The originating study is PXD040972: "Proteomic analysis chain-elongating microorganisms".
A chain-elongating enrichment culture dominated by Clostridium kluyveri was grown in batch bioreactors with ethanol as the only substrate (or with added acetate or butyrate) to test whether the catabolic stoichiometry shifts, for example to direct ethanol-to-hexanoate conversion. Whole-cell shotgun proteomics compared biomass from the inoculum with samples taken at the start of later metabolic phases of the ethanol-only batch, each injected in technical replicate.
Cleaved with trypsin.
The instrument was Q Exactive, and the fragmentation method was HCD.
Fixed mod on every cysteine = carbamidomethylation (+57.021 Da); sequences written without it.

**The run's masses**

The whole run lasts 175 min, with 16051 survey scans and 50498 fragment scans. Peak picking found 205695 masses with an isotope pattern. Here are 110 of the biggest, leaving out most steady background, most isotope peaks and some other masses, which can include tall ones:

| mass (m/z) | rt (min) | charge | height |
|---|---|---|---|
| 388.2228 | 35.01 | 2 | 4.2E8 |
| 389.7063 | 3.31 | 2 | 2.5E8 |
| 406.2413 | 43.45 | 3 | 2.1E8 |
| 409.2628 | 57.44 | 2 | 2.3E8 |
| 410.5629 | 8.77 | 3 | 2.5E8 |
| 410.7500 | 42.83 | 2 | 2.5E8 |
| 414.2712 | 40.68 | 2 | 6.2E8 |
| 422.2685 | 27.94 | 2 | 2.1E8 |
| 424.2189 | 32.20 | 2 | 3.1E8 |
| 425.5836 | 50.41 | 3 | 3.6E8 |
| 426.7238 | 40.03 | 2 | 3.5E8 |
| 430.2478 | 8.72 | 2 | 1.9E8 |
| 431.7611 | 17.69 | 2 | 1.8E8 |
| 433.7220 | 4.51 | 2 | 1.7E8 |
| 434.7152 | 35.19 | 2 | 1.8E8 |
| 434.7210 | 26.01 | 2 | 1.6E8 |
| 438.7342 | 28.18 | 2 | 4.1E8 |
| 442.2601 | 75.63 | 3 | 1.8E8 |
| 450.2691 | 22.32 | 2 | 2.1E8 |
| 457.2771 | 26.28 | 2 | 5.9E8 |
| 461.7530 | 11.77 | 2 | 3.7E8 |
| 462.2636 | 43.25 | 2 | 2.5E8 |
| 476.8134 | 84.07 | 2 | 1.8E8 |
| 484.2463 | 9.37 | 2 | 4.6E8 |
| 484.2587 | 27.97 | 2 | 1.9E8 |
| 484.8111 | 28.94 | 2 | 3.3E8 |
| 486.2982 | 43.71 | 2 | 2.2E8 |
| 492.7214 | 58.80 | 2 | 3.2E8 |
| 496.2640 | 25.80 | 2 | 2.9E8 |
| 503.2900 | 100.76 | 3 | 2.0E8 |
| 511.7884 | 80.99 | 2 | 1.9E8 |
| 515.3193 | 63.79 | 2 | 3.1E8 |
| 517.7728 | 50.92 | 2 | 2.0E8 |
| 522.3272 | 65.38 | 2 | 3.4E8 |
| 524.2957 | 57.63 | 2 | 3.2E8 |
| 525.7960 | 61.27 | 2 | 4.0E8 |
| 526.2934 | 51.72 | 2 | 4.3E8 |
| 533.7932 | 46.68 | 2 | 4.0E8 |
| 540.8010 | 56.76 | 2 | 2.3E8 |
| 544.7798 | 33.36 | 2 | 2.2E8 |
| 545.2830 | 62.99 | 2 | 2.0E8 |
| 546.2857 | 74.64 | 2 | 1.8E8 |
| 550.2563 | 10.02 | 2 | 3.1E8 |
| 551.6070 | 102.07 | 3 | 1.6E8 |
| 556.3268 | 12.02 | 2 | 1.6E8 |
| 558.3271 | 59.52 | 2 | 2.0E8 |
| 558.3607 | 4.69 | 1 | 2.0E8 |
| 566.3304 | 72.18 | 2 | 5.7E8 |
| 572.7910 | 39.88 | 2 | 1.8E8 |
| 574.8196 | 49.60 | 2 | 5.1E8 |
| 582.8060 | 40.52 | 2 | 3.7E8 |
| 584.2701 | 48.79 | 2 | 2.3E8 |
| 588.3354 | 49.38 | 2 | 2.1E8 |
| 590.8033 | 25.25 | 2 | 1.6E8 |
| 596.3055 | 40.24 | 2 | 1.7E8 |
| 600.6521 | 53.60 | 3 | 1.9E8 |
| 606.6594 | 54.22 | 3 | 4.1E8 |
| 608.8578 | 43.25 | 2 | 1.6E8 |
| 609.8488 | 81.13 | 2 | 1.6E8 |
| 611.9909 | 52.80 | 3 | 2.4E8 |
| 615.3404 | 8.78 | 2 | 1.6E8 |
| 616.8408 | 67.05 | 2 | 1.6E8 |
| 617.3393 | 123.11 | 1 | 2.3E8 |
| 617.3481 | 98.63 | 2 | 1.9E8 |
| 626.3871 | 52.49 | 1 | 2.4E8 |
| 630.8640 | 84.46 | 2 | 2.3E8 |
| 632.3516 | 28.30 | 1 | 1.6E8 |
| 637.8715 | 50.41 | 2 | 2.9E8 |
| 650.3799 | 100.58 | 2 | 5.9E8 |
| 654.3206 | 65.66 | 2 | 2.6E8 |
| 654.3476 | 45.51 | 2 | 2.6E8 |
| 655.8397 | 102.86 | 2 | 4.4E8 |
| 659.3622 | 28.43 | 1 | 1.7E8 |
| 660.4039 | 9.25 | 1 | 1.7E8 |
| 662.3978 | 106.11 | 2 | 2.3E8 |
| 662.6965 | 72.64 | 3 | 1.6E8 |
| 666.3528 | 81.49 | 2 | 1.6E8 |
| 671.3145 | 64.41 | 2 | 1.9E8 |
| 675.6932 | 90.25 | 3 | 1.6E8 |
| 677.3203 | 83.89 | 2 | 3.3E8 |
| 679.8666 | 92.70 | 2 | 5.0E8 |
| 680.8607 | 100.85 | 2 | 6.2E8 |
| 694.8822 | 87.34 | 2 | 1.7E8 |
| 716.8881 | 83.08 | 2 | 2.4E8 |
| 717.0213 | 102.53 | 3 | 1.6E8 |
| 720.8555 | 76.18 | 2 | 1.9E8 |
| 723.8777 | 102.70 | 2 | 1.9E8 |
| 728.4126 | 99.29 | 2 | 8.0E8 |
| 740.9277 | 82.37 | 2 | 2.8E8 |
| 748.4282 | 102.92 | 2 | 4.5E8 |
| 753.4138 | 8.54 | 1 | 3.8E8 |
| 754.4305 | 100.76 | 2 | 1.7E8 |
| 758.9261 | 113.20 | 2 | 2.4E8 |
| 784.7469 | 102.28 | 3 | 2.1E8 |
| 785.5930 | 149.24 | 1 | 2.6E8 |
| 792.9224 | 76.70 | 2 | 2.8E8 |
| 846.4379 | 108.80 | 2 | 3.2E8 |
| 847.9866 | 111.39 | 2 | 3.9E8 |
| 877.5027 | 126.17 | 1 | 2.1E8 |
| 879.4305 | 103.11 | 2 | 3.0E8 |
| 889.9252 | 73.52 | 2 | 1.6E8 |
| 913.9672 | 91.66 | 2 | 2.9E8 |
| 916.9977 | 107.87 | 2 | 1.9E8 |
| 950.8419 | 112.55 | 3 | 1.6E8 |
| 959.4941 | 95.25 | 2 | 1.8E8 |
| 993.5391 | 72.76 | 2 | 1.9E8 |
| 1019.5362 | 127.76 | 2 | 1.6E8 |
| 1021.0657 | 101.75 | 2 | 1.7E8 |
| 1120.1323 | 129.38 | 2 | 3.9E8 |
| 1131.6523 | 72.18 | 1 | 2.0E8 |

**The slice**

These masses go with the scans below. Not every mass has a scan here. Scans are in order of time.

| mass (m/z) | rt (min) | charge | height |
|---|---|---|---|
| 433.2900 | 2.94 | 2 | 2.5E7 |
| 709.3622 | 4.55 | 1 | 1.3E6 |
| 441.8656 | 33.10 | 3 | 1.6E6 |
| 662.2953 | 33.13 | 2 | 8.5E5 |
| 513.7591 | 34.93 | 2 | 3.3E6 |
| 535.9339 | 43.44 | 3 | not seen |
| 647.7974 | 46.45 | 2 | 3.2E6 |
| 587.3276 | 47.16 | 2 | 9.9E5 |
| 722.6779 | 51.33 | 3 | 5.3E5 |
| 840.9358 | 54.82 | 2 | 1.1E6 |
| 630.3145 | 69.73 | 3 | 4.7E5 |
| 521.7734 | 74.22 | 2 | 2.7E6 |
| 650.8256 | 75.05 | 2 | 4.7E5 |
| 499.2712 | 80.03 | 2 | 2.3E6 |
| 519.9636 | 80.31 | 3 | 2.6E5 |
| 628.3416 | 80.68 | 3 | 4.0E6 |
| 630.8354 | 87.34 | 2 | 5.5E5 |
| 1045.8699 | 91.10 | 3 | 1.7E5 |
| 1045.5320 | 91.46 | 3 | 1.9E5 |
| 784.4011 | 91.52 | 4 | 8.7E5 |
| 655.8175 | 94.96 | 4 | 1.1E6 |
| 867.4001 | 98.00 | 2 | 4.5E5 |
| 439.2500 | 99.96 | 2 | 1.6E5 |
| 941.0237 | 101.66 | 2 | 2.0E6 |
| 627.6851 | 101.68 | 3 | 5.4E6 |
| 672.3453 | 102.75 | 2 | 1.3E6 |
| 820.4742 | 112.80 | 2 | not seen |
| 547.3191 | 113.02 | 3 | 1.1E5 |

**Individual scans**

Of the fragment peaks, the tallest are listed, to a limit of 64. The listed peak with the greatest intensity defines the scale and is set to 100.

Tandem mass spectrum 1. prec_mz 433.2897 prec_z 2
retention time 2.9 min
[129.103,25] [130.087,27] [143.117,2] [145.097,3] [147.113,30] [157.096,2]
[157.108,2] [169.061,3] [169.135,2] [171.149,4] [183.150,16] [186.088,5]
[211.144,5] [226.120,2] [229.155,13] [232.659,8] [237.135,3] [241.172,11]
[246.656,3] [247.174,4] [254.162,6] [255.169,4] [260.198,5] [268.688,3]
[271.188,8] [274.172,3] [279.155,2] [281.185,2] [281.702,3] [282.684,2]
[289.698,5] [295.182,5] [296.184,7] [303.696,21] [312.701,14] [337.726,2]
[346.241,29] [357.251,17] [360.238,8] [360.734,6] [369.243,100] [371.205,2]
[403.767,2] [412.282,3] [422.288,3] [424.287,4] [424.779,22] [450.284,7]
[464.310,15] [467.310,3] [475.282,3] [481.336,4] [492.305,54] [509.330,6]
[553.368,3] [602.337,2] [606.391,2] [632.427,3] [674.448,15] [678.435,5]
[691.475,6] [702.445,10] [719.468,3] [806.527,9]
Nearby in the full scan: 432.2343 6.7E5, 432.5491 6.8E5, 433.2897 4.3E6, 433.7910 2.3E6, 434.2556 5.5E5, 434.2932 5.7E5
Candidate peptides:
* RRPVPIK (prob. 0.80)
Assigned peaks:
[129.103,25][y1-H2O] [130.087,27][y1-NH3] [143.117,2][?] [145.097,3][?] [147.113,30][y1] [157.096,2][?]
[157.108,2][?] [169.061,3][?] [169.135,2][?] [171.149,4][?] [183.150,16][?] [186.088,5][?]
[211.144,5][?] [226.120,2][?] [229.155,13][?] [232.659,8][?] [237.135,3][?] [241.172,11][?]
[246.656,3][b4-NH3++] [247.174,4][?] [254.162,6][?] [255.169,4][b4++] [260.198,5][y2] [268.688,3][?]
[271.188,8][?] [274.172,3][?] [279.155,2][?] [281.185,2][?] [281.702,3][?] [282.684,2][?]
[289.698,5][?] [295.182,5][b5-NH3++] [296.184,7][b2-NH3] [303.696,21][b5++] [312.701,14][?] [337.726,2][?]
[346.241,29][?] [357.251,17][y3] [360.238,8][b6++] [360.734,6][?] [369.243,100][?] [371.205,2][?]
[403.767,2][?] [412.282,3][?] [422.288,3][?] [424.287,4][precursor-H2O++] [424.779,22][precursor-NH3++] [450.284,7][internal RPVP]
[464.310,15][?] [467.310,3][?] [475.282,3][?] [481.336,4][a4] [492.305,54][b4-NH3] [509.330,6][b4]
[553.368,3][y5] [602.337,2][?] [606.391,2][?] [632.427,3][?] [674.448,15][?] [678.435,5][?]
[691.475,6][a6] [702.445,10][b6-NH3] [719.468,3][b6] [806.527,9][?]

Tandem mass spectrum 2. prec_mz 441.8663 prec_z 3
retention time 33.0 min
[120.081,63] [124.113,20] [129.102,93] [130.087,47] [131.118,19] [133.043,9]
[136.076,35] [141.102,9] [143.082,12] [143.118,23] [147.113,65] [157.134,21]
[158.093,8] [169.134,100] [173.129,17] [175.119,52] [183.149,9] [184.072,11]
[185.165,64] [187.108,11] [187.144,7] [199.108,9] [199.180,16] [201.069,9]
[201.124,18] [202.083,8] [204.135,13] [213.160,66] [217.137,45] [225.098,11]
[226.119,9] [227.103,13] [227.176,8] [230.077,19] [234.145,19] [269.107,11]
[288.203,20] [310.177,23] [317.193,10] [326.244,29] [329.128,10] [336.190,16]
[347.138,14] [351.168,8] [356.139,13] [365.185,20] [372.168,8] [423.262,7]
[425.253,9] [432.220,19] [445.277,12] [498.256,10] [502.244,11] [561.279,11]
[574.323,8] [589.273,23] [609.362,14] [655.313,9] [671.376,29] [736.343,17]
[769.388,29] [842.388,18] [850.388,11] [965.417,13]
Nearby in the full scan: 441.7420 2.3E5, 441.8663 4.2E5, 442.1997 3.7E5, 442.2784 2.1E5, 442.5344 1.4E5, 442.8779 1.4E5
Candidate peptides:
* IMNDNFSHMSK (prob. 0.99)
Assigned peaks:
[120.081,63][imm F] [124.113,20][?] [129.102,93][y1-H2O] [130.087,47][y1-NH3] [131.118,19][?] [133.043,9][?]
[136.076,35][?] [141.102,9][?] [143.082,12][?] [143.118,23][?] [147.113,65][y1] [157.134,21][?]
[158.093,8][?] [169.134,100][?] [173.129,17][?] [175.119,52][?] [183.149,9][?] [184.072,11][?]
[185.165,64][?] [187.108,11][?] [187.144,7][?] [199.108,9][?] [199.180,16][?] [201.069,9][?]
[201.124,18][?] [202.083,8][?] [204.135,13][?] [213.160,66][?] [217.137,45][a2] [225.098,11][?]
[226.119,9][?] [227.103,13][?] [227.176,8][?] [230.077,19][?] [234.145,19][y2] [269.107,11][?]
[288.203,20][?] [310.177,23][?] [317.193,10][?] [326.244,29][?] [329.128,10][?] [336.190,16][?]
[347.138,14][?] [351.168,8][?] [356.139,13][internal SHM] [365.185,20][y3] [372.168,8][internal FSH] [423.262,7][?]
[425.253,9][?] [432.220,19][?] [445.277,12][?] [498.256,10][?] [502.244,11][y4] [561.279,11][?]
[574.323,8][?] [589.273,23][y5] [609.362,14][?] [655.313,9][?] [671.376,29][?] [736.343,17][y6]
[769.388,29][?] [842.388,18][?] [850.388,11][y7] [965.417,13][y8]

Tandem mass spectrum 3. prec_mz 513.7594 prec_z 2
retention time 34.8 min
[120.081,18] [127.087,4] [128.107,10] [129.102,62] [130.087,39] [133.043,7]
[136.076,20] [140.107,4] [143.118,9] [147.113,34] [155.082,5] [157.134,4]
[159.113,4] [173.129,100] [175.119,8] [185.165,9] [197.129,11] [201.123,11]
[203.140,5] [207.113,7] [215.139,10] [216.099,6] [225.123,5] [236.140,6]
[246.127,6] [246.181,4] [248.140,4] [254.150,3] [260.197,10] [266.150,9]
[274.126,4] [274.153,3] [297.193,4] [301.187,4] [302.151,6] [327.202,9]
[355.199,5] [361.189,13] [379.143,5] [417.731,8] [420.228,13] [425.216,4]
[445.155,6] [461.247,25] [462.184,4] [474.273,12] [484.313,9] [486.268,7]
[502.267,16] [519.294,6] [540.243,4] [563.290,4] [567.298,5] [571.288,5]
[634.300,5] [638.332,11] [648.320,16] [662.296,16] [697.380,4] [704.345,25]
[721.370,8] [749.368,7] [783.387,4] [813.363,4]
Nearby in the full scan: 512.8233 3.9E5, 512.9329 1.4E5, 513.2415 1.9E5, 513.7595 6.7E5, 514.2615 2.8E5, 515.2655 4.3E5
Candidate peptides: unknown

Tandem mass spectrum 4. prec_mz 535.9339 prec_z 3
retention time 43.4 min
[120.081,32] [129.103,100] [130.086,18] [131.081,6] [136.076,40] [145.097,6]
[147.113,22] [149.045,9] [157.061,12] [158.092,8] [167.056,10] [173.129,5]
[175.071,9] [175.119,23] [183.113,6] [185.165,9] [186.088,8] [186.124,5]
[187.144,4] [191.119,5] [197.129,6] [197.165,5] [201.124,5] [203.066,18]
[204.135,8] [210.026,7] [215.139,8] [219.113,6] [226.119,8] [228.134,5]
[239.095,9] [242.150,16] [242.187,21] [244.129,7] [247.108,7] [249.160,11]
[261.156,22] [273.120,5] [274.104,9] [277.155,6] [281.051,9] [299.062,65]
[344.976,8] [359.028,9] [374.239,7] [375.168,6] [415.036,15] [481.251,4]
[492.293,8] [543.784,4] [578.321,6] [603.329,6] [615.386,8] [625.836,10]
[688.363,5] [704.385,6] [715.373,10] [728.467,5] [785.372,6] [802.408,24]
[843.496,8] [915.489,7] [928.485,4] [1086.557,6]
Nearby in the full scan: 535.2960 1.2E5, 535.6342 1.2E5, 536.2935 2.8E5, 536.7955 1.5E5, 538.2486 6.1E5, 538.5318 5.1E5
Candidate peptides:
* SDAFVSANVHSSISGK (prob. 0.99)
Assigned peaks:
[120.081,32][imm F] [129.103,100][y1-H2O] [130.086,18][y1-NH3] [131.081,6][?] [136.076,40][?] [145.097,6][?]
[147.113,22][y1] [149.045,9][?] [157.061,12][?] [158.092,8][?] [167.056,10][?] [173.129,5][?]
[175.071,9][a2] [175.119,23][?] [183.113,6][?] [185.165,9][?] [186.088,8][?] [186.124,5][y2-H2O]
[187.144,4][?] [191.119,5][?] [197.129,6][?] [197.165,5][?] [201.124,5][?] [203.066,18][b2]
[204.135,8][y2] [210.026,7][?] [215.139,8][?] [219.113,6][?] [226.119,8][?] [228.134,5][?]
[239.095,9][?] [242.150,16][?] [242.187,21][?] [244.129,7][?] [247.108,7][?] [249.160,11][?]
[261.156,22][?] [273.120,5][?] [274.104,9][b3] [277.155,6][?] [281.051,9][?] [299.062,65][?]
[344.976,8][?] [359.028,9][?] [374.239,7][?] [375.168,6][?] [415.036,15][?] [481.251,4][?]
[492.293,8][?] [543.784,4][y11++] [578.321,6][y6] [603.329,6][?] [615.386,8][?] [625.836,10][?]
[688.363,5][?] [704.385,6][?] [715.373,10][y7] [728.467,5][?] [785.372,6][?] [802.408,24][?]
[843.496,8][?] [915.489,7][?] [928.485,4][y9] [1086.557,6][y11]

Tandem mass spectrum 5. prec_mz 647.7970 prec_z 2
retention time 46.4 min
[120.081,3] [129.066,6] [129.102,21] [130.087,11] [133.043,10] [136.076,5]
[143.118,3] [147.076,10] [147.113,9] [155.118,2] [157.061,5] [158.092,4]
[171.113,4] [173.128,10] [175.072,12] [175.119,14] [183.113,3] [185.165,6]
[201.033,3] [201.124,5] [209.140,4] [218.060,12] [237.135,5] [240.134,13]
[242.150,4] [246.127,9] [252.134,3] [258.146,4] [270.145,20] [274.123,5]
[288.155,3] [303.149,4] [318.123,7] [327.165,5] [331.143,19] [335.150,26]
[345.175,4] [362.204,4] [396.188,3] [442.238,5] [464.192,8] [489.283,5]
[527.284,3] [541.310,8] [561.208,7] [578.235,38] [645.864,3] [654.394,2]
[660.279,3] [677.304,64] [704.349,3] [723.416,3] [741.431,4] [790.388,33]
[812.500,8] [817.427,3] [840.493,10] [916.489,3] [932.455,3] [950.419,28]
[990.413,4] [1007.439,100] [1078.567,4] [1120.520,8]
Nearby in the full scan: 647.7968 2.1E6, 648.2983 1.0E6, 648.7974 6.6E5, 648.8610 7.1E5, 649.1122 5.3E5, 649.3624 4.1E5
Candidate peptides:
* SSIGCIVNECR (prob. 0.99)
Assigned peaks:
[120.081,3][?] [129.066,6][?] [129.102,21][?] [130.087,11][?] [133.043,10][imm C(cam)] [136.076,5][?]
[143.118,3][internal IG-CO] [147.076,10][a2] [147.113,9][?] [155.118,2][?] [157.061,5][b2-H2O] [158.092,4][y1-NH3]
[171.113,4][internal IG] [173.128,10][internal SI-CO] [175.072,12][b2] [175.119,14][y1] [183.113,3][internal SI-H2O] [185.165,6][?]
[201.033,3][?] [201.124,5][internal SI] [209.140,4][?] [218.060,12][internal GC] [237.135,5][?] [240.134,13][internal SIG-H2O]
[242.150,4][?] [246.127,9][internal CI-CO] [252.134,3][?] [258.146,4][internal SIG] [270.145,20][b3-H2O] [274.123,5][internal CI]
[288.155,3][b3] [303.149,4][?] [318.123,7][y2-NH3] [327.165,5][b4-H2O] [331.143,19][internal IGC] [335.150,26][y2]
[345.175,4][b4] [362.204,4][?] [396.188,3][?] [442.238,5][?] [464.192,8][y3] [489.283,5][?]
[527.284,3][?] [541.310,8][?] [561.208,7][y4-NH3] [578.235,38][y4] [645.864,3][?] [654.394,2][?]
[660.279,3][y5-NH3] [677.304,64][y5] [704.349,3][?] [723.416,3][?] [741.431,4][?] [790.388,33][y6]
[812.500,8][?] [817.427,3][?] [840.493,10][?] [916.489,3][?] [932.455,3][?] [950.419,28][y7]
[990.413,4][y8-NH3] [1007.439,100][y8] [1078.567,4][?] [1120.520,8][y9]

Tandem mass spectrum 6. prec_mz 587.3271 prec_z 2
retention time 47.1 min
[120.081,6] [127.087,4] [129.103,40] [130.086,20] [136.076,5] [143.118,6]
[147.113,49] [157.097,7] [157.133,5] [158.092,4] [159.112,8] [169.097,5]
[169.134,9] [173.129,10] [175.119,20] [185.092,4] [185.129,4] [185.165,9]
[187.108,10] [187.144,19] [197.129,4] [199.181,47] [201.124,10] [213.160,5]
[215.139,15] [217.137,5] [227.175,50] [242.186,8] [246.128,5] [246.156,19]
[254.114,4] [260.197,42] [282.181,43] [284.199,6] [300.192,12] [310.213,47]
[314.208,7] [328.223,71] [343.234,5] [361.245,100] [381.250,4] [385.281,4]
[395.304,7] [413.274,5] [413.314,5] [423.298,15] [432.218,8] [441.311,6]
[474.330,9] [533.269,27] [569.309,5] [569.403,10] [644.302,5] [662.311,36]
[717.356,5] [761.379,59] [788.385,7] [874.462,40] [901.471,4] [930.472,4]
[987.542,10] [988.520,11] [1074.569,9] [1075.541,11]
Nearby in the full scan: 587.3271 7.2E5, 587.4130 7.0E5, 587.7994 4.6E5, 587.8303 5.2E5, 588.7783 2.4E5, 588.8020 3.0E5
Candidate peptides:
* VSIIVETGEAR (prob. 0.99)
Assigned peaks:
[120.081,6][?] [127.087,4][?] [129.103,40][?] [130.086,20][?] [136.076,5][?] [143.118,6][?]
[147.113,49][?] [157.097,7][?] [157.133,5][?] [158.092,4][y1-NH3] [159.112,8][a2] [169.097,5][b2-H2O]
[169.134,9][?] [173.129,10][?] [175.119,20][y1] [185.092,4][?] [185.129,4][?] [185.165,9][?]
[187.108,10][b2] [187.144,19][?] [197.129,4][?] [199.181,47][?] [201.124,10][?] [213.160,5][?]
[215.139,15][?] [217.137,5][?] [227.175,50][?] [242.186,8][?] [246.128,5][?] [246.156,19][y2]
[254.114,4][?] [260.197,42][?] [282.181,43][b3-H2O] [284.199,6][?] [300.192,12][b3] [310.213,47][?]
[314.208,7][internal SII] [328.223,71][?] [343.234,5][?] [361.245,100][?] [381.250,4][?] [385.281,4][a4]
[395.304,7][?] [413.274,5][b4] [413.314,5][?] [423.298,15][?] [432.218,8][y4] [441.311,6][?]
[474.330,9][?] [533.269,27][y5] [569.309,5][?] [569.403,10][?] [644.302,5][y6-H2O] [662.311,36][y6]
[717.356,5][?] [761.379,59][y7] [788.385,7][?] [874.462,40][y8] [901.471,4][?] [930.472,4][?]
[987.542,10][y9] [988.520,11][?] [1074.569,9][y10] [1075.541,11][?]

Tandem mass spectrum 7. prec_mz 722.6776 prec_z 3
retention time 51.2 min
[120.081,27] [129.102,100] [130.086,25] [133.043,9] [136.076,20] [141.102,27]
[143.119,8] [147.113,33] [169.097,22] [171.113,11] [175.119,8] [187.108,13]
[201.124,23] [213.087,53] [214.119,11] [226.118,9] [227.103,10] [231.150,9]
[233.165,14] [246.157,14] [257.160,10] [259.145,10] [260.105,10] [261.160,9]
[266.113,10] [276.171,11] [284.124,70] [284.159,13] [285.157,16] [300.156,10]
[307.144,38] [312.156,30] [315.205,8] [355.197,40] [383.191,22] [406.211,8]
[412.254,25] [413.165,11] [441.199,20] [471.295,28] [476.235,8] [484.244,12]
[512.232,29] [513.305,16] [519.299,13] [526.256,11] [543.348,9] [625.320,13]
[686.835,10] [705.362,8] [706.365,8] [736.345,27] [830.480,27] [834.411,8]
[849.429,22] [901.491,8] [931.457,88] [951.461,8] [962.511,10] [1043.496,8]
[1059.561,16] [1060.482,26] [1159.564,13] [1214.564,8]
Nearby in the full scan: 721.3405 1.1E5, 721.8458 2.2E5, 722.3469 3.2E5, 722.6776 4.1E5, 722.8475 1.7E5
Candidate peptides:
* KFVCTVCGYVHEGDTPPAK selected as M+1 (prob. 0.90)
Assigned peaks:
[120.081,27][imm F] [129.102,100][y1-H2O] [130.086,25][y1-NH3] [133.043,9][imm C(cam)] [136.076,20][imm Y] [141.102,27][?]
[143.119,8][?] [147.113,33][y1] [169.097,22][?] [171.113,11][?] [175.119,8][?] [187.108,13][?]
[201.124,23][y2-NH3] [213.087,53][?] [214.119,11][?] [226.118,9][?] [227.103,10][?] [231.150,9][?]
[233.165,14][?] [246.157,14][?] [257.160,10][?] [259.145,10][b2-NH3] [260.105,10][?] [261.160,9][?]
[266.113,10][?] [276.171,11][b2] [284.124,70][?] [284.159,13][?] [285.157,16][?] [300.156,10][?]
[307.144,38][?] [312.156,30][?] [315.205,8][y3] [355.197,40][?] [383.191,22][?] [406.211,8][?]
[412.254,25][y4] [413.165,11][?] [441.199,20][?] [471.295,28][?] [476.235,8][y9++] [484.244,12][?]
[512.232,29][?] [513.305,16][y5] [519.299,13][?] [526.256,11][?] [543.348,9][?] [625.320,13][?]
[686.835,10][?] [705.362,8][?] [706.365,8][?] [736.345,27][?] [830.480,27][?] [834.411,8][?]
[849.429,22][?] [901.491,8][?] [931.457,88][?] [951.461,8][y9] [962.511,10][?] [1043.496,8][?]
[1059.561,16][?] [1060.482,26][?] [1159.564,13][?] [1214.564,8][b10]

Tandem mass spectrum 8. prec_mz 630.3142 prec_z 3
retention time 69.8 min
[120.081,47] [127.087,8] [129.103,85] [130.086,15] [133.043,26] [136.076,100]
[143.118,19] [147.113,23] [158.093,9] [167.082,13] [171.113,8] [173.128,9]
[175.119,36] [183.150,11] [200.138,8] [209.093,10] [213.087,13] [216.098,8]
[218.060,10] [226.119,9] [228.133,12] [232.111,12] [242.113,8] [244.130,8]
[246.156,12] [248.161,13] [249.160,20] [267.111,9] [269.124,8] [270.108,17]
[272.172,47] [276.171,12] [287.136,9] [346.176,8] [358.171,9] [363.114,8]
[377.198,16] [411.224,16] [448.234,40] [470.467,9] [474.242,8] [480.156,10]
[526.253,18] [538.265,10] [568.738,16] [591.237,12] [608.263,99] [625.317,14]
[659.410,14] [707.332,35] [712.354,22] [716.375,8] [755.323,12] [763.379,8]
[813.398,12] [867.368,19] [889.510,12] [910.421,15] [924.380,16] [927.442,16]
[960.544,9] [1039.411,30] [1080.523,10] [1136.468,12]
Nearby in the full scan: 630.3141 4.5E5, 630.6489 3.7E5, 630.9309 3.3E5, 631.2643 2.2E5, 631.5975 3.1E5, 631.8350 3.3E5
Candidate peptides:
* DKNLSAYGLNTSVDYTK (prob. 0.99)
Assigned peaks:
[120.081,47][?] [127.087,8][?] [129.103,85][y1-H2O] [130.086,15][y1-NH3] [133.043,26][?] [136.076,100][imm Y]
[143.118,19][?] [147.113,23][y1] [158.093,9][?] [167.082,13][?] [171.113,8][?] [173.128,9][?]
[175.119,36][?] [183.150,11][?] [200.138,8][?] [209.093,10][?] [213.087,13][?] [216.098,8][?]
[218.060,10][?] [226.119,9][b2-H2O] [228.133,12][?] [232.111,12][?] [242.113,8][?] [244.130,8][b2]
[246.156,12][?] [248.161,13][y2] [249.160,20][?] [267.111,9][?] [269.124,8][?] [270.108,17][?]
[272.172,47][?] [276.171,12][?] [287.136,9][?] [346.176,8][?] [358.171,9][b3] [363.114,8][?]
[377.198,16][?] [411.224,16][y3] [448.234,40][?] [470.467,9][?] [474.242,8][?] [480.156,10][?]
[526.253,18][y4] [538.265,10][?] [568.738,16][?] [591.237,12][?] [608.263,99][?] [625.317,14][y5]
[659.410,14][?] [707.332,35][?] [712.354,22][y6] [716.375,8][?] [755.323,12][?] [763.379,8][?]
[813.398,12][y7] [867.368,19][?] [889.510,12][?] [910.421,15][y8-NH3] [924.380,16][?] [927.442,16][y8]
[960.544,9][?] [1039.411,30][?] [1080.523,10][y10-NH3] [1136.468,12][?]

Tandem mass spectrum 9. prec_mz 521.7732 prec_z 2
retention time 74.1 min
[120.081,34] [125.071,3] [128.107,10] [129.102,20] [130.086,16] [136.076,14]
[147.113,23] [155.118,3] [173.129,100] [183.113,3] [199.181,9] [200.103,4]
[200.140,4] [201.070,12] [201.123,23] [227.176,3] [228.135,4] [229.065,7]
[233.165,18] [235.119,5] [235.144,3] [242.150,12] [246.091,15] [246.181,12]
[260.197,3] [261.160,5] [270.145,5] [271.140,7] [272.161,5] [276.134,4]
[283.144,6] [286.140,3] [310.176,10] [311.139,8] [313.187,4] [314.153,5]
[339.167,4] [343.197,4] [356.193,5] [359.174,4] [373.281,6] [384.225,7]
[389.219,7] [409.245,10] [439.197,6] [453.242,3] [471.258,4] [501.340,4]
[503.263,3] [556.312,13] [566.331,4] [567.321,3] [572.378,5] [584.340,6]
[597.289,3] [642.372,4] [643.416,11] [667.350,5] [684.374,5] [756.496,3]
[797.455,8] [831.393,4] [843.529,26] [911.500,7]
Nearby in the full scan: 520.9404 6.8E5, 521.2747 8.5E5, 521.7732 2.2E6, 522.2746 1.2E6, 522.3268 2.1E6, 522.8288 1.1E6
Candidate peptides:
* MNLQFYVK (prob. 0.99)
Assigned peaks:
[120.081,34][imm F] [125.071,3][?] [128.107,10][?] [129.102,20][y1-H2O] [130.086,16][y1-NH3] [136.076,14][imm Y]
[147.113,23][y1] [155.118,3][?] [173.129,100][?] [183.113,3][?] [199.181,9][?] [200.103,4][?]
[200.140,4][?] [201.070,12][?] [201.123,23][?] [227.176,3][?] [228.135,4][?] [229.065,7][b2-NH3]
[233.165,18][?] [235.119,5][?] [235.144,3][?] [242.150,12][?] [246.091,15][b2] [246.181,12][y2]
[260.197,3][?] [261.160,5][?] [270.145,5][y4-NH3++] [271.140,7][?] [272.161,5][?] [276.134,4][?]
[283.144,6][?] [286.140,3][?] [310.176,10][?] [311.139,8][?] [313.187,4][?] [314.153,5][?]
[339.167,4][?] [343.197,4][?] [356.193,5][internal NLQ] [359.174,4][b3] [373.281,6][?] [384.225,7][?]
[389.219,7][internal LQF] [409.245,10][y3] [439.197,6][internal QFY] [453.242,3][?] [471.258,4][?] [501.340,4][?]
[503.263,3][internal NLQF] [556.312,13][y4] [566.331,4][?] [567.321,3][?] [572.378,5][?] [584.340,6][?]
[597.289,3][?] [642.372,4][?] [643.416,11][?] [667.350,5][y5-NH3] [684.374,5][y5] [756.496,3][?]
[797.455,8][y6] [831.393,4][?] [843.529,26][?] [911.500,7][y7]

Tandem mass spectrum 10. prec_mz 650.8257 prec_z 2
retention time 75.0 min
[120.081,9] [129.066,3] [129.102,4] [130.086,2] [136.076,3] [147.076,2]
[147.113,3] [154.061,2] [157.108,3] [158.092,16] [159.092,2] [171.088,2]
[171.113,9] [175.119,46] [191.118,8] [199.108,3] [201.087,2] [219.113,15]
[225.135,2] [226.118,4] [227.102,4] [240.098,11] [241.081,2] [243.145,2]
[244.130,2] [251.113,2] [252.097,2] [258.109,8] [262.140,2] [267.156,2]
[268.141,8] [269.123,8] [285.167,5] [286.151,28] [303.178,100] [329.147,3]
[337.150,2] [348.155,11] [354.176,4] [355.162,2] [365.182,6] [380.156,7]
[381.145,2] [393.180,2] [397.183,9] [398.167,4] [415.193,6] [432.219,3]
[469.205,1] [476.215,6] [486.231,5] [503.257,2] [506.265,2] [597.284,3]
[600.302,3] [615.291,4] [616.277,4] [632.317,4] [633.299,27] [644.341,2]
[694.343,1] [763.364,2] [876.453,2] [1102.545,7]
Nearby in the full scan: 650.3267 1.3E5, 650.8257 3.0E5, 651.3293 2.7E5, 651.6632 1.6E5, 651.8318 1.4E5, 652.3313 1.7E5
Candidate peptides:
* TPPELAADIMDK (prob. 0.90)
Assigned peaks:
[120.081,9][?] [129.066,3][?] [129.102,4][y1-H2O] [130.086,2][y1-NH3] [136.076,3][?] [147.076,2][?]
[147.113,3][y1] [154.061,2][?] [157.108,3][?] [158.092,16][?] [159.092,2][?] [171.088,2][?]
[171.113,9][a2] [175.119,46][?] [191.118,8][?] [199.108,3][b2] [201.087,2][?] [219.113,15][?]
[225.135,2][?] [226.118,4][?] [227.102,4][?] [240.098,11][?] [241.081,2][?] [243.145,2][?]
[244.130,2][y2-H2O] [251.113,2][?] [252.097,2][?] [258.109,8][?] [262.140,2][y2] [267.156,2][?]
[268.141,8][?] [269.123,8][?] [285.167,5][?] [286.151,28][?] [303.178,100][?] [329.147,3][?]
[337.150,2][?] [348.155,11][?] [354.176,4][?] [355.162,2][?] [365.182,6][?] [380.156,7][?]
[381.145,2][?] [393.180,2][y3] [397.183,9][?] [398.167,4][?] [415.193,6][?] [432.219,3][?]
[469.205,1][?] [476.215,6][?] [486.231,5][?] [503.257,2][?] [506.265,2][y4] [597.284,3][?]
[600.302,3][y11++] [615.291,4][?] [616.277,4][?] [632.317,4][?] [633.299,27][?] [644.341,2][?]
[694.343,1][?] [763.364,2][y7] [876.453,2][y8] [1102.545,7][y10]

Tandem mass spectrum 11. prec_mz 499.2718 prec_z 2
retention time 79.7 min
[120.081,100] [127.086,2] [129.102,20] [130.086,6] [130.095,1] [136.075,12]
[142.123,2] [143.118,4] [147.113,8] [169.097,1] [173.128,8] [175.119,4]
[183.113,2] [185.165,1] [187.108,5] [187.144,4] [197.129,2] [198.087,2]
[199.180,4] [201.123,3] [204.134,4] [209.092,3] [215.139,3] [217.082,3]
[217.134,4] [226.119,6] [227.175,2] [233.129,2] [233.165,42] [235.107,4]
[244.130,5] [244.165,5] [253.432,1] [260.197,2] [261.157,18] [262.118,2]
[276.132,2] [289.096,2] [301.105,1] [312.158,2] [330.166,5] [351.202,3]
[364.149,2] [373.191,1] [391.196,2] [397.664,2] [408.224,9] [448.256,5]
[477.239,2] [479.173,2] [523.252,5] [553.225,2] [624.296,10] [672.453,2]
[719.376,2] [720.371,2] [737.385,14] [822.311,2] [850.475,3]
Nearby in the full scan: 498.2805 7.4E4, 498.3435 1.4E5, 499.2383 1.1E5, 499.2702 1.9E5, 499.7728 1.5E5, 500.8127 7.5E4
Candidate peptides:
* FLLTDFNK (prob. 0.99)
Assigned peaks:
[120.081,100][imm F] [127.086,2][?] [129.102,20][y1-H2O] [130.086,6][y1-NH3] [130.095,1][?] [136.075,12][?]
[142.123,2][?] [143.118,4][?] [147.113,8][y1] [169.097,1][?] [173.128,8][?] [175.119,4][?]
[183.113,2][?] [185.165,1][?] [187.108,5][?] [187.144,4][internal LT-CO] [197.129,2][internal LT-H2O] [198.087,2][?]
[199.180,4][internal LL-CO] [201.123,3][?] [204.134,4][?] [209.092,3][?] [215.139,3][internal LT] [217.082,3][internal TD]
[217.134,4][?] [226.119,6][?] [227.175,2][internal LL] [233.129,2][?] [233.165,42][a2] [235.107,4][?]
[244.130,5][y2-NH3] [244.165,5][?] [253.432,1][?] [260.197,2][?] [261.157,18][b2] [262.118,2][internal FN]
[276.132,2][?] [289.096,2][?] [301.105,1][?] [312.158,2][?] [330.166,5][internal LTD] [351.202,3][?]
[364.149,2][internal TDF] [373.191,1][?] [391.196,2][y3-NH3] [397.664,2][?] [408.224,9][y3] [448.256,5][?]
[477.239,2][?] [479.173,2][?] [523.252,5][y4] [553.225,2][?] [624.296,10][y5] [672.453,2][?]
[719.376,2][b6-H2O] [720.371,2][?] [737.385,14][b6] [822.311,2][?] [850.475,3][y7]

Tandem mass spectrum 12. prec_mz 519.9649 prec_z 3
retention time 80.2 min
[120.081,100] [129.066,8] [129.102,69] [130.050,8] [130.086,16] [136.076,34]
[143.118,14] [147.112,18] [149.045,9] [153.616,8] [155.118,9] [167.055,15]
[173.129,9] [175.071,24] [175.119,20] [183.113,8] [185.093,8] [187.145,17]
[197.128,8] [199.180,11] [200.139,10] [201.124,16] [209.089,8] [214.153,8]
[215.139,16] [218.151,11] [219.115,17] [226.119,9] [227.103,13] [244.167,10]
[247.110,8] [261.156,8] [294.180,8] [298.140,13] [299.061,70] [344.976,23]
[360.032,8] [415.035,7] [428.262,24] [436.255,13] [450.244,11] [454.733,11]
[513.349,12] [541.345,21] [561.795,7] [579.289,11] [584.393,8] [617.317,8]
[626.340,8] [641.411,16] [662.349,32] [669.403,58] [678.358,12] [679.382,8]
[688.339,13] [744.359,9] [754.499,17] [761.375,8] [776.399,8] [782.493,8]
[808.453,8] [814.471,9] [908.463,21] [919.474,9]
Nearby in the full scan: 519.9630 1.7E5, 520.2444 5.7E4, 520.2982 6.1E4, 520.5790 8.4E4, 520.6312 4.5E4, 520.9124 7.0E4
Candidate peptides:
* RLSAIAGINPEAFAK (prob. 0.98)
Assigned peaks:
[120.081,100][imm F] [129.066,8][?] [129.102,69][y1-H2O] [130.050,8][?] [130.086,16][y1-NH3] [136.076,34][?]
[143.118,14][?] [147.112,18][y1] [149.045,9][?] [153.616,8][?] [155.118,9][?] [167.055,15][?]
[173.129,9][?] [175.071,24][?] [175.119,20][?] [183.113,8][y3++] [185.093,8][?] [187.145,17][?]
[197.128,8][?] [199.180,11][?] [200.139,10][y2-H2O] [201.124,16][y2-NH3] [209.089,8][?] [214.153,8][?]
[215.139,16][?] [218.151,11][y2] [219.115,17][?] [226.119,9][?] [227.103,13][?] [244.167,10][?]
[247.110,8][?] [261.156,8][?] [294.180,8][?] [298.140,13][internal PEA] [299.061,70][?] [344.976,23][?]
[360.032,8][?] [415.035,7][?] [428.262,24][b4] [436.255,13][y4] [450.244,11][?] [454.733,11][?]
[513.349,12][a5] [541.345,21][b5] [561.795,7][?] [579.289,11][?] [584.393,8][?] [617.317,8][?]
[626.340,8][?] [641.411,16][a7] [662.349,32][y6] [669.403,58][b7] [678.358,12][?] [679.382,8][?]
[688.339,13][?] [744.359,9][?] [754.499,17][a8] [761.375,8][?] [776.399,8][y7] [782.493,8][b8]
[808.453,8][?] [814.471,9][?] [908.463,21][?] [919.474,9][?]

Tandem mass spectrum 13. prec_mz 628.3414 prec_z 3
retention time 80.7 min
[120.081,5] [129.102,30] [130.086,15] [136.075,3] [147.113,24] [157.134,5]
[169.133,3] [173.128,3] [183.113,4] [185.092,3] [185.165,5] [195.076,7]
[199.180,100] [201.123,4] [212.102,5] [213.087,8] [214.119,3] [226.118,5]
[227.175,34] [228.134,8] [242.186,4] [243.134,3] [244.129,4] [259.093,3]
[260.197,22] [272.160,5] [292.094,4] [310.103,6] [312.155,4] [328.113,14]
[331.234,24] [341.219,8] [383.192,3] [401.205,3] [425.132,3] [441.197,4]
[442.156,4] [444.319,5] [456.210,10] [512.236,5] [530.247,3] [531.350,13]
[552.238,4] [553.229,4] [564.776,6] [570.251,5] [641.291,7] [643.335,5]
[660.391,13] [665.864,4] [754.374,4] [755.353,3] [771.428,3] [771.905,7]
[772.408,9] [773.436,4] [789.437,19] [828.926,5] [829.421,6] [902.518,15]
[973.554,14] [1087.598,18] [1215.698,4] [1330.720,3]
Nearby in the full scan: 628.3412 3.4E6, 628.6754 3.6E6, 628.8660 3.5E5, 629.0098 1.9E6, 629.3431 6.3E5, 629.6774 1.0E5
Candidate peptides:
* IINPDDKNALEESIALK (prob. 0.99)
Assigned peaks:
[120.081,5][?] [129.102,30][y1-H2O] [130.086,15][y1-NH3] [136.075,3][?] [147.113,24][y1] [157.134,5][?]
[169.133,3][?] [173.128,3][internal SI-CO] [183.113,4][internal SI-H2O] [185.092,3][internal PD-CO] [185.165,5][?] [195.076,7][?]
[199.180,100][a2] [201.123,4][internal SI] [212.102,5][internal NP] [213.087,8][internal PD] [214.119,3][?] [226.118,5][?]
[227.175,34][b2] [228.134,8][internal IN] [242.186,4][y2-H2O] [243.134,3][internal LE] [244.129,4][internal DK] [259.093,3][internal EE]
[260.197,22][y2] [272.160,5][internal SIA] [292.094,4][?] [310.103,6][?] [312.155,4][?] [328.113,14][internal PDD]
[331.234,24][y3] [341.219,8][b3] [383.192,3][?] [401.205,3][internal ESIA] [425.132,3][?] [441.197,4][?]
[442.156,4][internal NPDD] [444.319,5][y4] [456.210,10][internal PDDK] [512.236,5][?] [530.247,3][?] [531.350,13][y5]
[552.238,4][?] [553.229,4][?] [564.776,6][?] [570.251,5][internal PDDKN] [641.291,7][internal PDDKNA] [643.335,5][?]
[660.391,13][y6] [665.864,4][y12++] [754.374,4][?] [755.353,3][?] [771.428,3][y7-H2O] [771.905,7][y14++]
[772.408,9][y7-NH3] [773.436,4][?] [789.437,19][y7] [828.926,5][y15++] [829.421,6][y15++ isotope] [902.518,15][y8]
[973.554,14][y9] [1087.598,18][y10] [1215.698,4][y11] [1330.720,3][y12]

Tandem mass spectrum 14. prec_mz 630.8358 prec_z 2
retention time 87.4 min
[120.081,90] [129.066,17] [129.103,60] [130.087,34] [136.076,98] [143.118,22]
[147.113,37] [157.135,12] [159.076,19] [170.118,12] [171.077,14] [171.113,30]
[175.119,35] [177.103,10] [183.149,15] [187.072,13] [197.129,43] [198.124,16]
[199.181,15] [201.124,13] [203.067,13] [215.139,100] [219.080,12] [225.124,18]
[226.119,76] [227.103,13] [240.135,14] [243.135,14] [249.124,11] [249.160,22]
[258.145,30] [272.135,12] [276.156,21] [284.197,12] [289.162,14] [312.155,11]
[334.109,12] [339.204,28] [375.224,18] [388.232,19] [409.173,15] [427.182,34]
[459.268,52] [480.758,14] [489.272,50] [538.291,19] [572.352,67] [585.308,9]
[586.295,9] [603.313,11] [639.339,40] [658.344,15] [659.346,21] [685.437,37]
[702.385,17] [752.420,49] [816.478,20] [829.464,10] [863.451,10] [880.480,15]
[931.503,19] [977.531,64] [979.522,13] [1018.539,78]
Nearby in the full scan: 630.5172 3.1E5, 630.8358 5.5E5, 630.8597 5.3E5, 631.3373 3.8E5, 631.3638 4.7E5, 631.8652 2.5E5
Candidate peptides:
* EISDMLLAVNR (prob. 0.99)
Assigned peaks:
[120.081,90][?] [129.066,17][?] [129.103,60][?] [130.087,34][?] [136.076,98][?] [143.118,22][?]
[147.113,37][?] [157.135,12][?] [159.076,19][?] [170.118,12][?] [171.077,14][?] [171.113,30][?]
[175.119,35][y1] [177.103,10][?] [183.149,15][?] [187.072,13][?] [197.129,43][?] [198.124,16][?]
[199.181,15][?] [201.124,13][?] [203.067,13][?] [215.139,100][a2] [219.080,12][?] [225.124,18][b2-H2O]
[226.119,76][?] [227.103,13][?] [240.135,14][?] [243.135,14][b2] [249.124,11][?] [249.160,22][?]
[258.145,30][?] [272.135,12][y2-NH3] [276.156,21][?] [284.197,12][?] [289.162,14][y2] [312.155,11][b3-H2O]
[334.109,12][internal SDM] [339.204,28][?] [375.224,18][?] [388.232,19][y3] [409.173,15][?] [427.182,34][b4-H2O]
[459.268,52][y4] [480.758,14][?] [489.272,50][?] [538.291,19][?] [572.352,67][y5] [585.308,9][?]
[586.295,9][?] [603.313,11][?] [639.339,40][?] [658.344,15][?] [659.346,21][?] [685.437,37][y6]
[702.385,17][?] [752.420,49][?] [816.478,20][y7] [829.464,10][?] [863.451,10][?] [880.480,15][?]
[931.503,19][y8] [977.531,64][?] [979.522,13][?] [1018.539,78][y9]
Apparently also in the isolation window: LGIPQITYVEK, charge 2, m/z 630.86; its peaks: y1 147.11, b2 171.11, y2 276.16, b3 284.20, y3 375.22, y4 538.29, y5 639.34, y6 752.42, y7 880.48, y8 977.53

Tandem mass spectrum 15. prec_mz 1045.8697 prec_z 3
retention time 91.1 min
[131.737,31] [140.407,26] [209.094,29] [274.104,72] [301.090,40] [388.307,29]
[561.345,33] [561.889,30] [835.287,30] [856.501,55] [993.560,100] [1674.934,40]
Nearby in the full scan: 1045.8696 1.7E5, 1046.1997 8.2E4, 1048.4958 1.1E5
Candidate peptides:
* TGDITKEDSDAIVNPANSALQHGGGAALAIAR selected as M+2 (prob. 0.55)
Assigned peaks:
[131.737,31][?] [140.407,26][?] [209.094,29][?] [274.104,72][b3] [301.090,40][?] [388.307,29][?]
[561.345,33][?] [561.889,30][?] [835.287,30][?] [856.501,55][y10] [993.560,100][y11] [1674.934,40][y18]

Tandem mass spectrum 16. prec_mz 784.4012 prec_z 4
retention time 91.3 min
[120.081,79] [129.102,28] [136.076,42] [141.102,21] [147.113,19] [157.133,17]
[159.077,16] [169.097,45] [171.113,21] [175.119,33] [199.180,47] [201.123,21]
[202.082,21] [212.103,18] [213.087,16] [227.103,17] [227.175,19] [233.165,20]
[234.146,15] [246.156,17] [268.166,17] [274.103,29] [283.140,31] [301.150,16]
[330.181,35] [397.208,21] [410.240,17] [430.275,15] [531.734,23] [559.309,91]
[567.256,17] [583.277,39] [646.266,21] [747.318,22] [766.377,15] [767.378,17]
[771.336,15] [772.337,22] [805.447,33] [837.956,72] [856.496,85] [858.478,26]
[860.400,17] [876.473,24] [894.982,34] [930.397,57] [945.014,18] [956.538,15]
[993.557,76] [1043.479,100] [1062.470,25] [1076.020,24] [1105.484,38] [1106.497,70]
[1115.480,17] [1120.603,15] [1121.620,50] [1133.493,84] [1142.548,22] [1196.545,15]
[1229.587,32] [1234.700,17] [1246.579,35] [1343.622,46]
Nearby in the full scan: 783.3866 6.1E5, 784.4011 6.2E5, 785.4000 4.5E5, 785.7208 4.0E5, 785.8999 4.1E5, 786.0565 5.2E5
Candidate peptides:
* TGDITKEDSDAIVNPANSALQHGGGAALAIAR selected as M+1 (prob. 0.85)
Assigned peaks:
[120.081,79][?] [129.102,28][?] [136.076,42][?] [141.102,21][?] [147.113,19][?] [157.133,17][?]
[159.077,16][b2] [169.097,45][?] [171.113,21][?] [175.119,33][y1] [199.180,47][?] [201.123,21][?]
[202.082,21][?] [212.103,18][?] [213.087,16][?] [227.103,17][?] [227.175,19][?] [233.165,20][?]
[234.146,15][?] [246.156,17][y2] [268.166,17][?] [274.103,29][b3] [283.140,31][internal NPA] [301.150,16][?]
[330.181,35][?] [397.208,21][?] [410.240,17][?] [430.275,15][y4] [531.734,23][b10++] [559.309,91][?]
[567.256,17][b11++] [583.277,39][?] [646.266,21][?] [747.318,22][?] [766.377,15][?] [767.378,17][?]
[771.336,15][?] [772.337,22][?] [805.447,33][?] [837.956,72][y18++] [856.496,85][y10] [858.478,26][?]
[860.400,17][b8] [876.473,24][?] [894.982,34][y19++] [930.397,57][b9-NH3] [945.014,18][?] [956.538,15][?]
[993.557,76][y11] [1043.479,100][?] [1062.470,25][b10] [1076.020,24][?] [1105.484,38][?] [1106.497,70][?]
[1115.480,17][b11-H2O] [1120.603,15][?] [1121.620,50][y12] [1133.493,84][b11] [1142.548,22][?] [1196.545,15][?]
[1229.587,32][?] [1234.700,17][y13] [1246.579,35][b12] [1343.622,46][?]

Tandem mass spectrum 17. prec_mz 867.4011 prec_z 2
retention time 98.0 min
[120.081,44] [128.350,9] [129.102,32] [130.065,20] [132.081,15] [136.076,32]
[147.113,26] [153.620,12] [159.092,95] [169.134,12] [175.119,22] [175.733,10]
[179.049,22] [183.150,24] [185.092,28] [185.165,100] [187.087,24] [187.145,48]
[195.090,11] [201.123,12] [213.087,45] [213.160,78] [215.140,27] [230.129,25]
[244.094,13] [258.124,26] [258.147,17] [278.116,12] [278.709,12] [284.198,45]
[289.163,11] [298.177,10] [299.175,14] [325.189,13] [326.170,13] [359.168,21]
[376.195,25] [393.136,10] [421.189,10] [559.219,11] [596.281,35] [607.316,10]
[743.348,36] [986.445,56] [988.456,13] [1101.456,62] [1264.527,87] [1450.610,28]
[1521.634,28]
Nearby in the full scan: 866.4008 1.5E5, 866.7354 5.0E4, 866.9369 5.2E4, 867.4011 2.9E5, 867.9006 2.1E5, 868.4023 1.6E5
Candidate peptides:
* VIAWYDNEFGYSNR (prob. 0.99)
Assigned peaks:
[120.081,44][imm F] [128.350,9][?] [129.102,32][?] [130.065,20][?] [132.081,15][?] [136.076,32][imm Y]
[147.113,26][?] [153.620,12][?] [159.092,95][imm W] [169.134,12][?] [175.119,22][y1] [175.733,10][?]
[179.049,22][?] [183.150,24][?] [185.092,28][?] [185.165,100][a2] [187.087,24][?] [187.145,48][?]
[195.090,11][?] [201.123,12][?] [213.087,45][?] [213.160,78][b2] [215.140,27][?] [230.129,25][internal AW-CO]
[244.094,13][internal NE] [258.124,26][internal AW] [258.147,17][?] [278.116,12][?] [278.709,12][?] [284.198,45][b3]
[289.163,11][y2] [298.177,10][?] [299.175,14][?] [325.189,13][?] [326.170,13][?] [359.168,21][y3-NH3]
[376.195,25][y3] [393.136,10][?] [421.189,10][internal AWY] [559.219,11][?] [596.281,35][y5] [607.316,10][?]
[743.348,36][y6] [986.445,56][y8] [988.456,13][?] [1101.456,62][y9] [1264.527,87][y10] [1450.610,28][y11]
[1521.634,28][y12]

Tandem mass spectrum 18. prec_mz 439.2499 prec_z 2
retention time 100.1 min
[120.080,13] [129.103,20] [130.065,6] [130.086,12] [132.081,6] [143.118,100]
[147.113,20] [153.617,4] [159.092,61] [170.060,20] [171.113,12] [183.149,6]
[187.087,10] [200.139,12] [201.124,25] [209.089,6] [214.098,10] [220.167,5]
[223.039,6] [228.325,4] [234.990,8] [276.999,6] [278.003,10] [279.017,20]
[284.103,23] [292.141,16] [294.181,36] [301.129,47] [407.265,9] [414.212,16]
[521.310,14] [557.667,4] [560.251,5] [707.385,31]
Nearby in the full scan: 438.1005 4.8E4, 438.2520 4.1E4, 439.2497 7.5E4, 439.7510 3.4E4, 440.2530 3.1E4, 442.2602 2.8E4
Candidate peptides:
* GLWNIFK (prob. 0.98)
Assigned peaks:
[120.080,13][imm F] [129.103,20][y1-H2O] [130.065,6][?] [130.086,12][y1-NH3] [132.081,6][?] [143.118,100][a2]
[147.113,20][y1] [153.617,4][?] [159.092,61][imm W] [170.060,20][?] [171.113,12][b2] [183.149,6][?]
[187.087,10][?] [200.139,12][?] [201.124,25][?] [209.089,6][?] [214.098,10][?] [220.167,5][?]
[223.039,6][?] [228.325,4][?] [234.990,8][?] [276.999,6][?] [278.003,10][?] [279.017,20][?]
[284.103,23][?] [292.141,16][?] [294.181,36][y2] [301.129,47][internal WN] [407.265,9][y3] [414.212,16][internal LWN]
[521.310,14][y4] [557.667,4][?] [560.251,5][?] [707.385,31][y5]

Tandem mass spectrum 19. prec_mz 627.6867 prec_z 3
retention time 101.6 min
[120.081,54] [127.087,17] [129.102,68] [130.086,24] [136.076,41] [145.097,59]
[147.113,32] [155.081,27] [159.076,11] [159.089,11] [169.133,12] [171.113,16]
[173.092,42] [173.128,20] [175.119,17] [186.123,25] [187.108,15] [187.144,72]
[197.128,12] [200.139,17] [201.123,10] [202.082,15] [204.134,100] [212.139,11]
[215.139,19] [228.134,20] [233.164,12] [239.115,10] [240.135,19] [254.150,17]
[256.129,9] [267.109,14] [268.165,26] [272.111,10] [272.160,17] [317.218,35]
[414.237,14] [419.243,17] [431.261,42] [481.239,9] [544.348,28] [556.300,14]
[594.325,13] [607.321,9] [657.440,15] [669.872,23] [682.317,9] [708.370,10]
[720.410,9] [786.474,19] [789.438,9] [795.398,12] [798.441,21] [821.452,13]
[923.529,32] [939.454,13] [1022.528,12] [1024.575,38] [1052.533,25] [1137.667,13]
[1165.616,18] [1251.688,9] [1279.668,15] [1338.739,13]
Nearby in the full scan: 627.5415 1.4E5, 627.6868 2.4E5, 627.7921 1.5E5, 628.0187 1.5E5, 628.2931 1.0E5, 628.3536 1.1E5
Candidate peptides:
* ATIGTVSNLTHEIINIGK (prob. 0.99)
Assigned peaks:
[120.081,54][?] [127.087,17][?] [129.102,68][y1-H2O] [130.086,24][y1-NH3] [136.076,41][?] [145.097,59][a2]
[147.113,32][y1] [155.081,27][b2-H2O] [159.076,11][internal GT] [159.089,11][?] [169.133,12][?] [171.113,16][internal IG]
[173.092,42][b2] [173.128,20][internal TV-CO] [175.119,17][?] [186.123,25][y2-H2O] [187.108,15][y2-NH3] [187.144,72][internal TI-CO]
[197.128,12][internal TI-H2O] [200.139,17][internal NL-CO] [201.123,10][internal TV] [202.082,15][internal SN] [204.134,100][y2] [212.139,11][?]
[215.139,19][internal TI] [228.134,20][internal NL] [233.164,12][?] [239.115,10][internal TH] [240.135,19][?] [254.150,17][internal TIG-H2O]
[256.129,9][?] [267.109,14][internal HE] [268.165,26][b3-H2O] [272.111,10][?] [272.160,17][internal TIG] [317.218,35][y3]
[414.237,14][y4-NH3] [419.243,17][?] [431.261,42][y4] [481.239,9][internal LTHE] [544.348,28][y5] [556.300,14][?]
[594.325,13][?] [607.321,9][?] [657.440,15][?] [669.872,23][y12++] [682.317,9][?] [708.370,10][?]
[720.410,9][?] [786.474,19][y7] [789.438,9][y15-H2O++] [795.398,12][?] [798.441,21][y15++] [821.452,13][?]
[923.529,32][y8] [939.454,13][?] [1022.528,12][?] [1024.575,38][y9] [1052.533,25][?] [1137.667,13][y10]
[1165.616,18][?] [1251.688,9][?] [1279.668,15][?] [1338.739,13][y12]

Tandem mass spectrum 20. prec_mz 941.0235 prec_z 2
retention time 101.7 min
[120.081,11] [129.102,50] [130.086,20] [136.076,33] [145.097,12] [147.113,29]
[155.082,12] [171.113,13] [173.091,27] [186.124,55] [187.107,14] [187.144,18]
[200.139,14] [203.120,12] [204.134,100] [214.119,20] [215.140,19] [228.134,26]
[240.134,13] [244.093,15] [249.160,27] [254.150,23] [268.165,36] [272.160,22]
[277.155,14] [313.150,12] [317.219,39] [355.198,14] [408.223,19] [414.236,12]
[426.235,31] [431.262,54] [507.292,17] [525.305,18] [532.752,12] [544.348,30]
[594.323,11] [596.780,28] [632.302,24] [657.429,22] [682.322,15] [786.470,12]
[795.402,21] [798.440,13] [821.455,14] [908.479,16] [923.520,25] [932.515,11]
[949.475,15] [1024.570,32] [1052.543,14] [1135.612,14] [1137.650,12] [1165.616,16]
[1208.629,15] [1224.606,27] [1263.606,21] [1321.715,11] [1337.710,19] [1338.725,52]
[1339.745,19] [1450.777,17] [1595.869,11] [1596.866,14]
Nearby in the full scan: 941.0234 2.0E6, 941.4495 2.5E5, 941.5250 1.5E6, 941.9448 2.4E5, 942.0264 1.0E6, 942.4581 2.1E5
Same neutral mass as scan 19, in a different charge state and at about the same time. Recurring here: that scan's y4, y5, y7, y8, y9, y10, y12 and y15++.
Candidate peptides:
* ATIGTVSNLTHEIINIGK (prob. 0.99)
Assigned peaks:
[120.081,11][?] [129.102,50][y1-H2O] [130.086,20][y1-NH3] [136.076,33][?] [145.097,12][a2] [147.113,29][y1]
[155.082,12][b2-H2O] [171.113,13][internal IG] [173.091,27][b2] [186.124,55][y2-H2O] [187.107,14][y2-NH3] [187.144,18][internal TI-CO]
[200.139,14][internal NL-CO] [203.120,12][?] [204.134,100][y2] [214.119,20][?] [215.140,19][internal TI] [228.134,26][internal NL]
[240.134,13][?] [244.093,15][?] [249.160,27][?] [254.150,23][internal TIG-H2O] [268.165,36][b3-H2O] [272.160,22][internal TIG]
[277.155,14][?] [313.150,12][?] [317.219,39][y3] [355.198,14][?] [408.223,19][?] [414.236,12][y4-NH3]
[426.235,31][b5-H2O] [431.262,54][y4] [507.292,17][?] [525.305,18][b6-H2O] [532.752,12][?] [544.348,30][y5]
[594.323,11][?] [596.780,28][?] [632.302,24][?] [657.429,22][y6] [682.322,15][?] [786.470,12][y7]
[795.402,21][?] [798.440,13][y15++] [821.455,14][?] [908.479,16][?] [923.520,25][y8] [932.515,11][precursor-NH3++]
[949.475,15][?] [1024.570,32][y9] [1052.543,14][?] [1135.612,14][?] [1137.650,12][y10] [1165.616,16][?]
[1208.629,15][?] [1224.606,27][b12] [1263.606,21][?] [1321.715,11][y12-NH3] [1337.710,19][b13] [1338.725,52][y12]
[1339.745,19][?] [1450.777,17][b14] [1595.869,11][y15] [1596.866,14][y15 isotope]

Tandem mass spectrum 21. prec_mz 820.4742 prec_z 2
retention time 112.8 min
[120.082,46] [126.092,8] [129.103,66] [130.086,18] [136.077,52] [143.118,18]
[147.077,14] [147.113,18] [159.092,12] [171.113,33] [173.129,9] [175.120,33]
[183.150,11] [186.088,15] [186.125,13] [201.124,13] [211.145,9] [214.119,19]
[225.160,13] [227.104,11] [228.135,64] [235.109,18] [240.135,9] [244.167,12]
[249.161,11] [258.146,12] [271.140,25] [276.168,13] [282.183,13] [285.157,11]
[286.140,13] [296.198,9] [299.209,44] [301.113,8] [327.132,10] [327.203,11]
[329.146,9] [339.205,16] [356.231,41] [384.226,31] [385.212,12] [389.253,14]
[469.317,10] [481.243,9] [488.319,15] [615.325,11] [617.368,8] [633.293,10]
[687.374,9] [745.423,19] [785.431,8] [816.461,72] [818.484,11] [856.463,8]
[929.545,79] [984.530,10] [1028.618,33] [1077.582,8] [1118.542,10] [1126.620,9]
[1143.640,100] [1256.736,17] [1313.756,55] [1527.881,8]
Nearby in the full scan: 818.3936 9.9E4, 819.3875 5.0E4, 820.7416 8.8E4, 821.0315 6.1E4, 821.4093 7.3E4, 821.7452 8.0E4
Candidate peptides:
* IGGVGIDVIAQEVLTR (prob. 0.99)
Assigned peaks:
[120.082,46][?] [126.092,8][?] [129.103,66][?] [130.086,18][?] [136.077,52][?] [143.118,18][a2]
[147.077,14][?] [147.113,18][?] [159.092,12][?] [171.113,33][b2] [173.129,9][?] [175.120,33][y1]
[183.150,11][?] [186.088,15][?] [186.125,13][?] [201.124,13][?] [211.145,9][?] [214.119,19][internal GGV]
[225.160,13][?] [227.104,11][?] [228.135,64][b3] [235.109,18][?] [240.135,9][?] [244.167,12][?]
[249.161,11][?] [258.146,12][?] [271.140,25][internal GGVG] [276.168,13][y2] [282.183,13][?] [285.157,11][?]
[286.140,13][internal GID] [296.198,9][?] [299.209,44][a4] [301.113,8][?] [327.132,10][?] [327.203,11][b4]
[329.146,9][internal AQE] [339.205,16][?] [356.231,41][a5] [384.226,31][b5] [385.212,12][internal VGID] [389.253,14][y3]
[469.317,10][?] [481.243,9][?] [488.319,15][y4] [615.325,11][?] [617.368,8][y5] [633.293,10][?]
[687.374,9][?] [745.423,19][y6] [785.431,8][?] [816.461,72][y7] [818.484,11][?] [856.463,8][?]
[929.545,79][y8] [984.530,10][?] [1028.618,33][y9] [1077.582,8][?] [1118.542,10][?] [1126.620,9][y10-NH3]
[1143.640,100][y10] [1256.736,17][y11] [1313.756,55][y12] [1527.881,8][?]

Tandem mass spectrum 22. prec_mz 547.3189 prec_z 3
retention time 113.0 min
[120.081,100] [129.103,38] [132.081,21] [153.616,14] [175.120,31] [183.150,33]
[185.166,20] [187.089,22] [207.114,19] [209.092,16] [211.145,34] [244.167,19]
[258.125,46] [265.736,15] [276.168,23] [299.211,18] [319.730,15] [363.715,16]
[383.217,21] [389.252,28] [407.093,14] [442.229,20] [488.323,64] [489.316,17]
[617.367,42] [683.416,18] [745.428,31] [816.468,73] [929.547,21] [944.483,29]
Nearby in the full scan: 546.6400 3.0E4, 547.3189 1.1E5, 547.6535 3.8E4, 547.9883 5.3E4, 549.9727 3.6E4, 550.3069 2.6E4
Same neutral mass as scan 21, in a different charge state and at about the same time. The peaks in common include scan 21's y1, y2, y3, y4, y5, y6, y7 and y8.
Candidate peptides:
* IGGVGIDVIAQEVLTR (prob. 0.99)
Assigned peaks:
[120.081,100][?] [129.103,38][?] [132.081,21][?] [153.616,14][?] [175.120,31][y1] [183.150,33][?]
[185.166,20][?] [187.089,22][?] [207.114,19][?] [209.092,16][?] [211.145,34][?] [244.167,19][?]
[258.125,46][?] [265.736,15][?] [276.168,23][y2] [299.211,18][?] [319.730,15][?] [363.715,16][?]
[383.217,21][?] [389.252,28][y3] [407.093,14][?] [442.229,20][internal IAQE] [488.323,64][y4] [489.316,17][?]
[617.367,42][y5] [683.416,18][?] [745.428,31][y6] [816.468,73][y7] [929.547,21][y8] [944.483,29][?]

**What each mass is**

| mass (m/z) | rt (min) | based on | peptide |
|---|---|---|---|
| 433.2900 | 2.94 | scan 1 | RRPVPIK (uncertain) |
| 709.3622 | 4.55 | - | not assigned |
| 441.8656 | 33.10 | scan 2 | IMNDNFSHMSK |
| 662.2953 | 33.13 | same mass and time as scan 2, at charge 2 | IMNDNFSHMSK |
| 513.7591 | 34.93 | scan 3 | not assigned |
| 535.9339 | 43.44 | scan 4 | SDAFVSANVHSSISGK |
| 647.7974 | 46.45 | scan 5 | SSIGCIVNECR |
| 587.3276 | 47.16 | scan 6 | VSIIVETGEAR |
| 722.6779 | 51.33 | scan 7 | KFVCTVCGYVHEGDTPPAK selected as M+1 |
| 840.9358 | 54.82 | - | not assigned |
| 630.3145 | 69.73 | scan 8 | DKNLSAYGLNTSVDYTK |
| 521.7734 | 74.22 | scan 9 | MNLQFYVK |
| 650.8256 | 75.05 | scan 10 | TPPELAADIMDK |
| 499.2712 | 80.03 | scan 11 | FLLTDFNK |
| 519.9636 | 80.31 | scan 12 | RLSAIAGINPEAFAK |
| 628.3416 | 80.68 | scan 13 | IINPDDKNALEESIALK |
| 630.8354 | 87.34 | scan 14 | EISDMLLAVNR |
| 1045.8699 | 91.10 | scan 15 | TGDITKEDSDAIVNPANSALQHGGGAALAIAR selected as M+2 (uncertain) |
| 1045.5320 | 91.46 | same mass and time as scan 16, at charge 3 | TGDITKEDSDAIVNPANSALQHGGGAALAIAR selected as M+1 |
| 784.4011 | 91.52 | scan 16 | TGDITKEDSDAIVNPANSALQHGGGAALAIAR selected as M+1 |
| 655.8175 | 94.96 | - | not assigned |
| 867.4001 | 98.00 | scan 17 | VIAWYDNEFGYSNR |
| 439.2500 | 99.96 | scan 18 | GLWNIFK |
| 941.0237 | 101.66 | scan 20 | ATIGTVSNLTHEIINIGK |
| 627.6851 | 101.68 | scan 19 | ATIGTVSNLTHEIINIGK |
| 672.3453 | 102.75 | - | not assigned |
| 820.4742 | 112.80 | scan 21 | IGGVGIDVIAQEVLTR |
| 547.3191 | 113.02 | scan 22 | IGGVGIDVIAQEVLTR |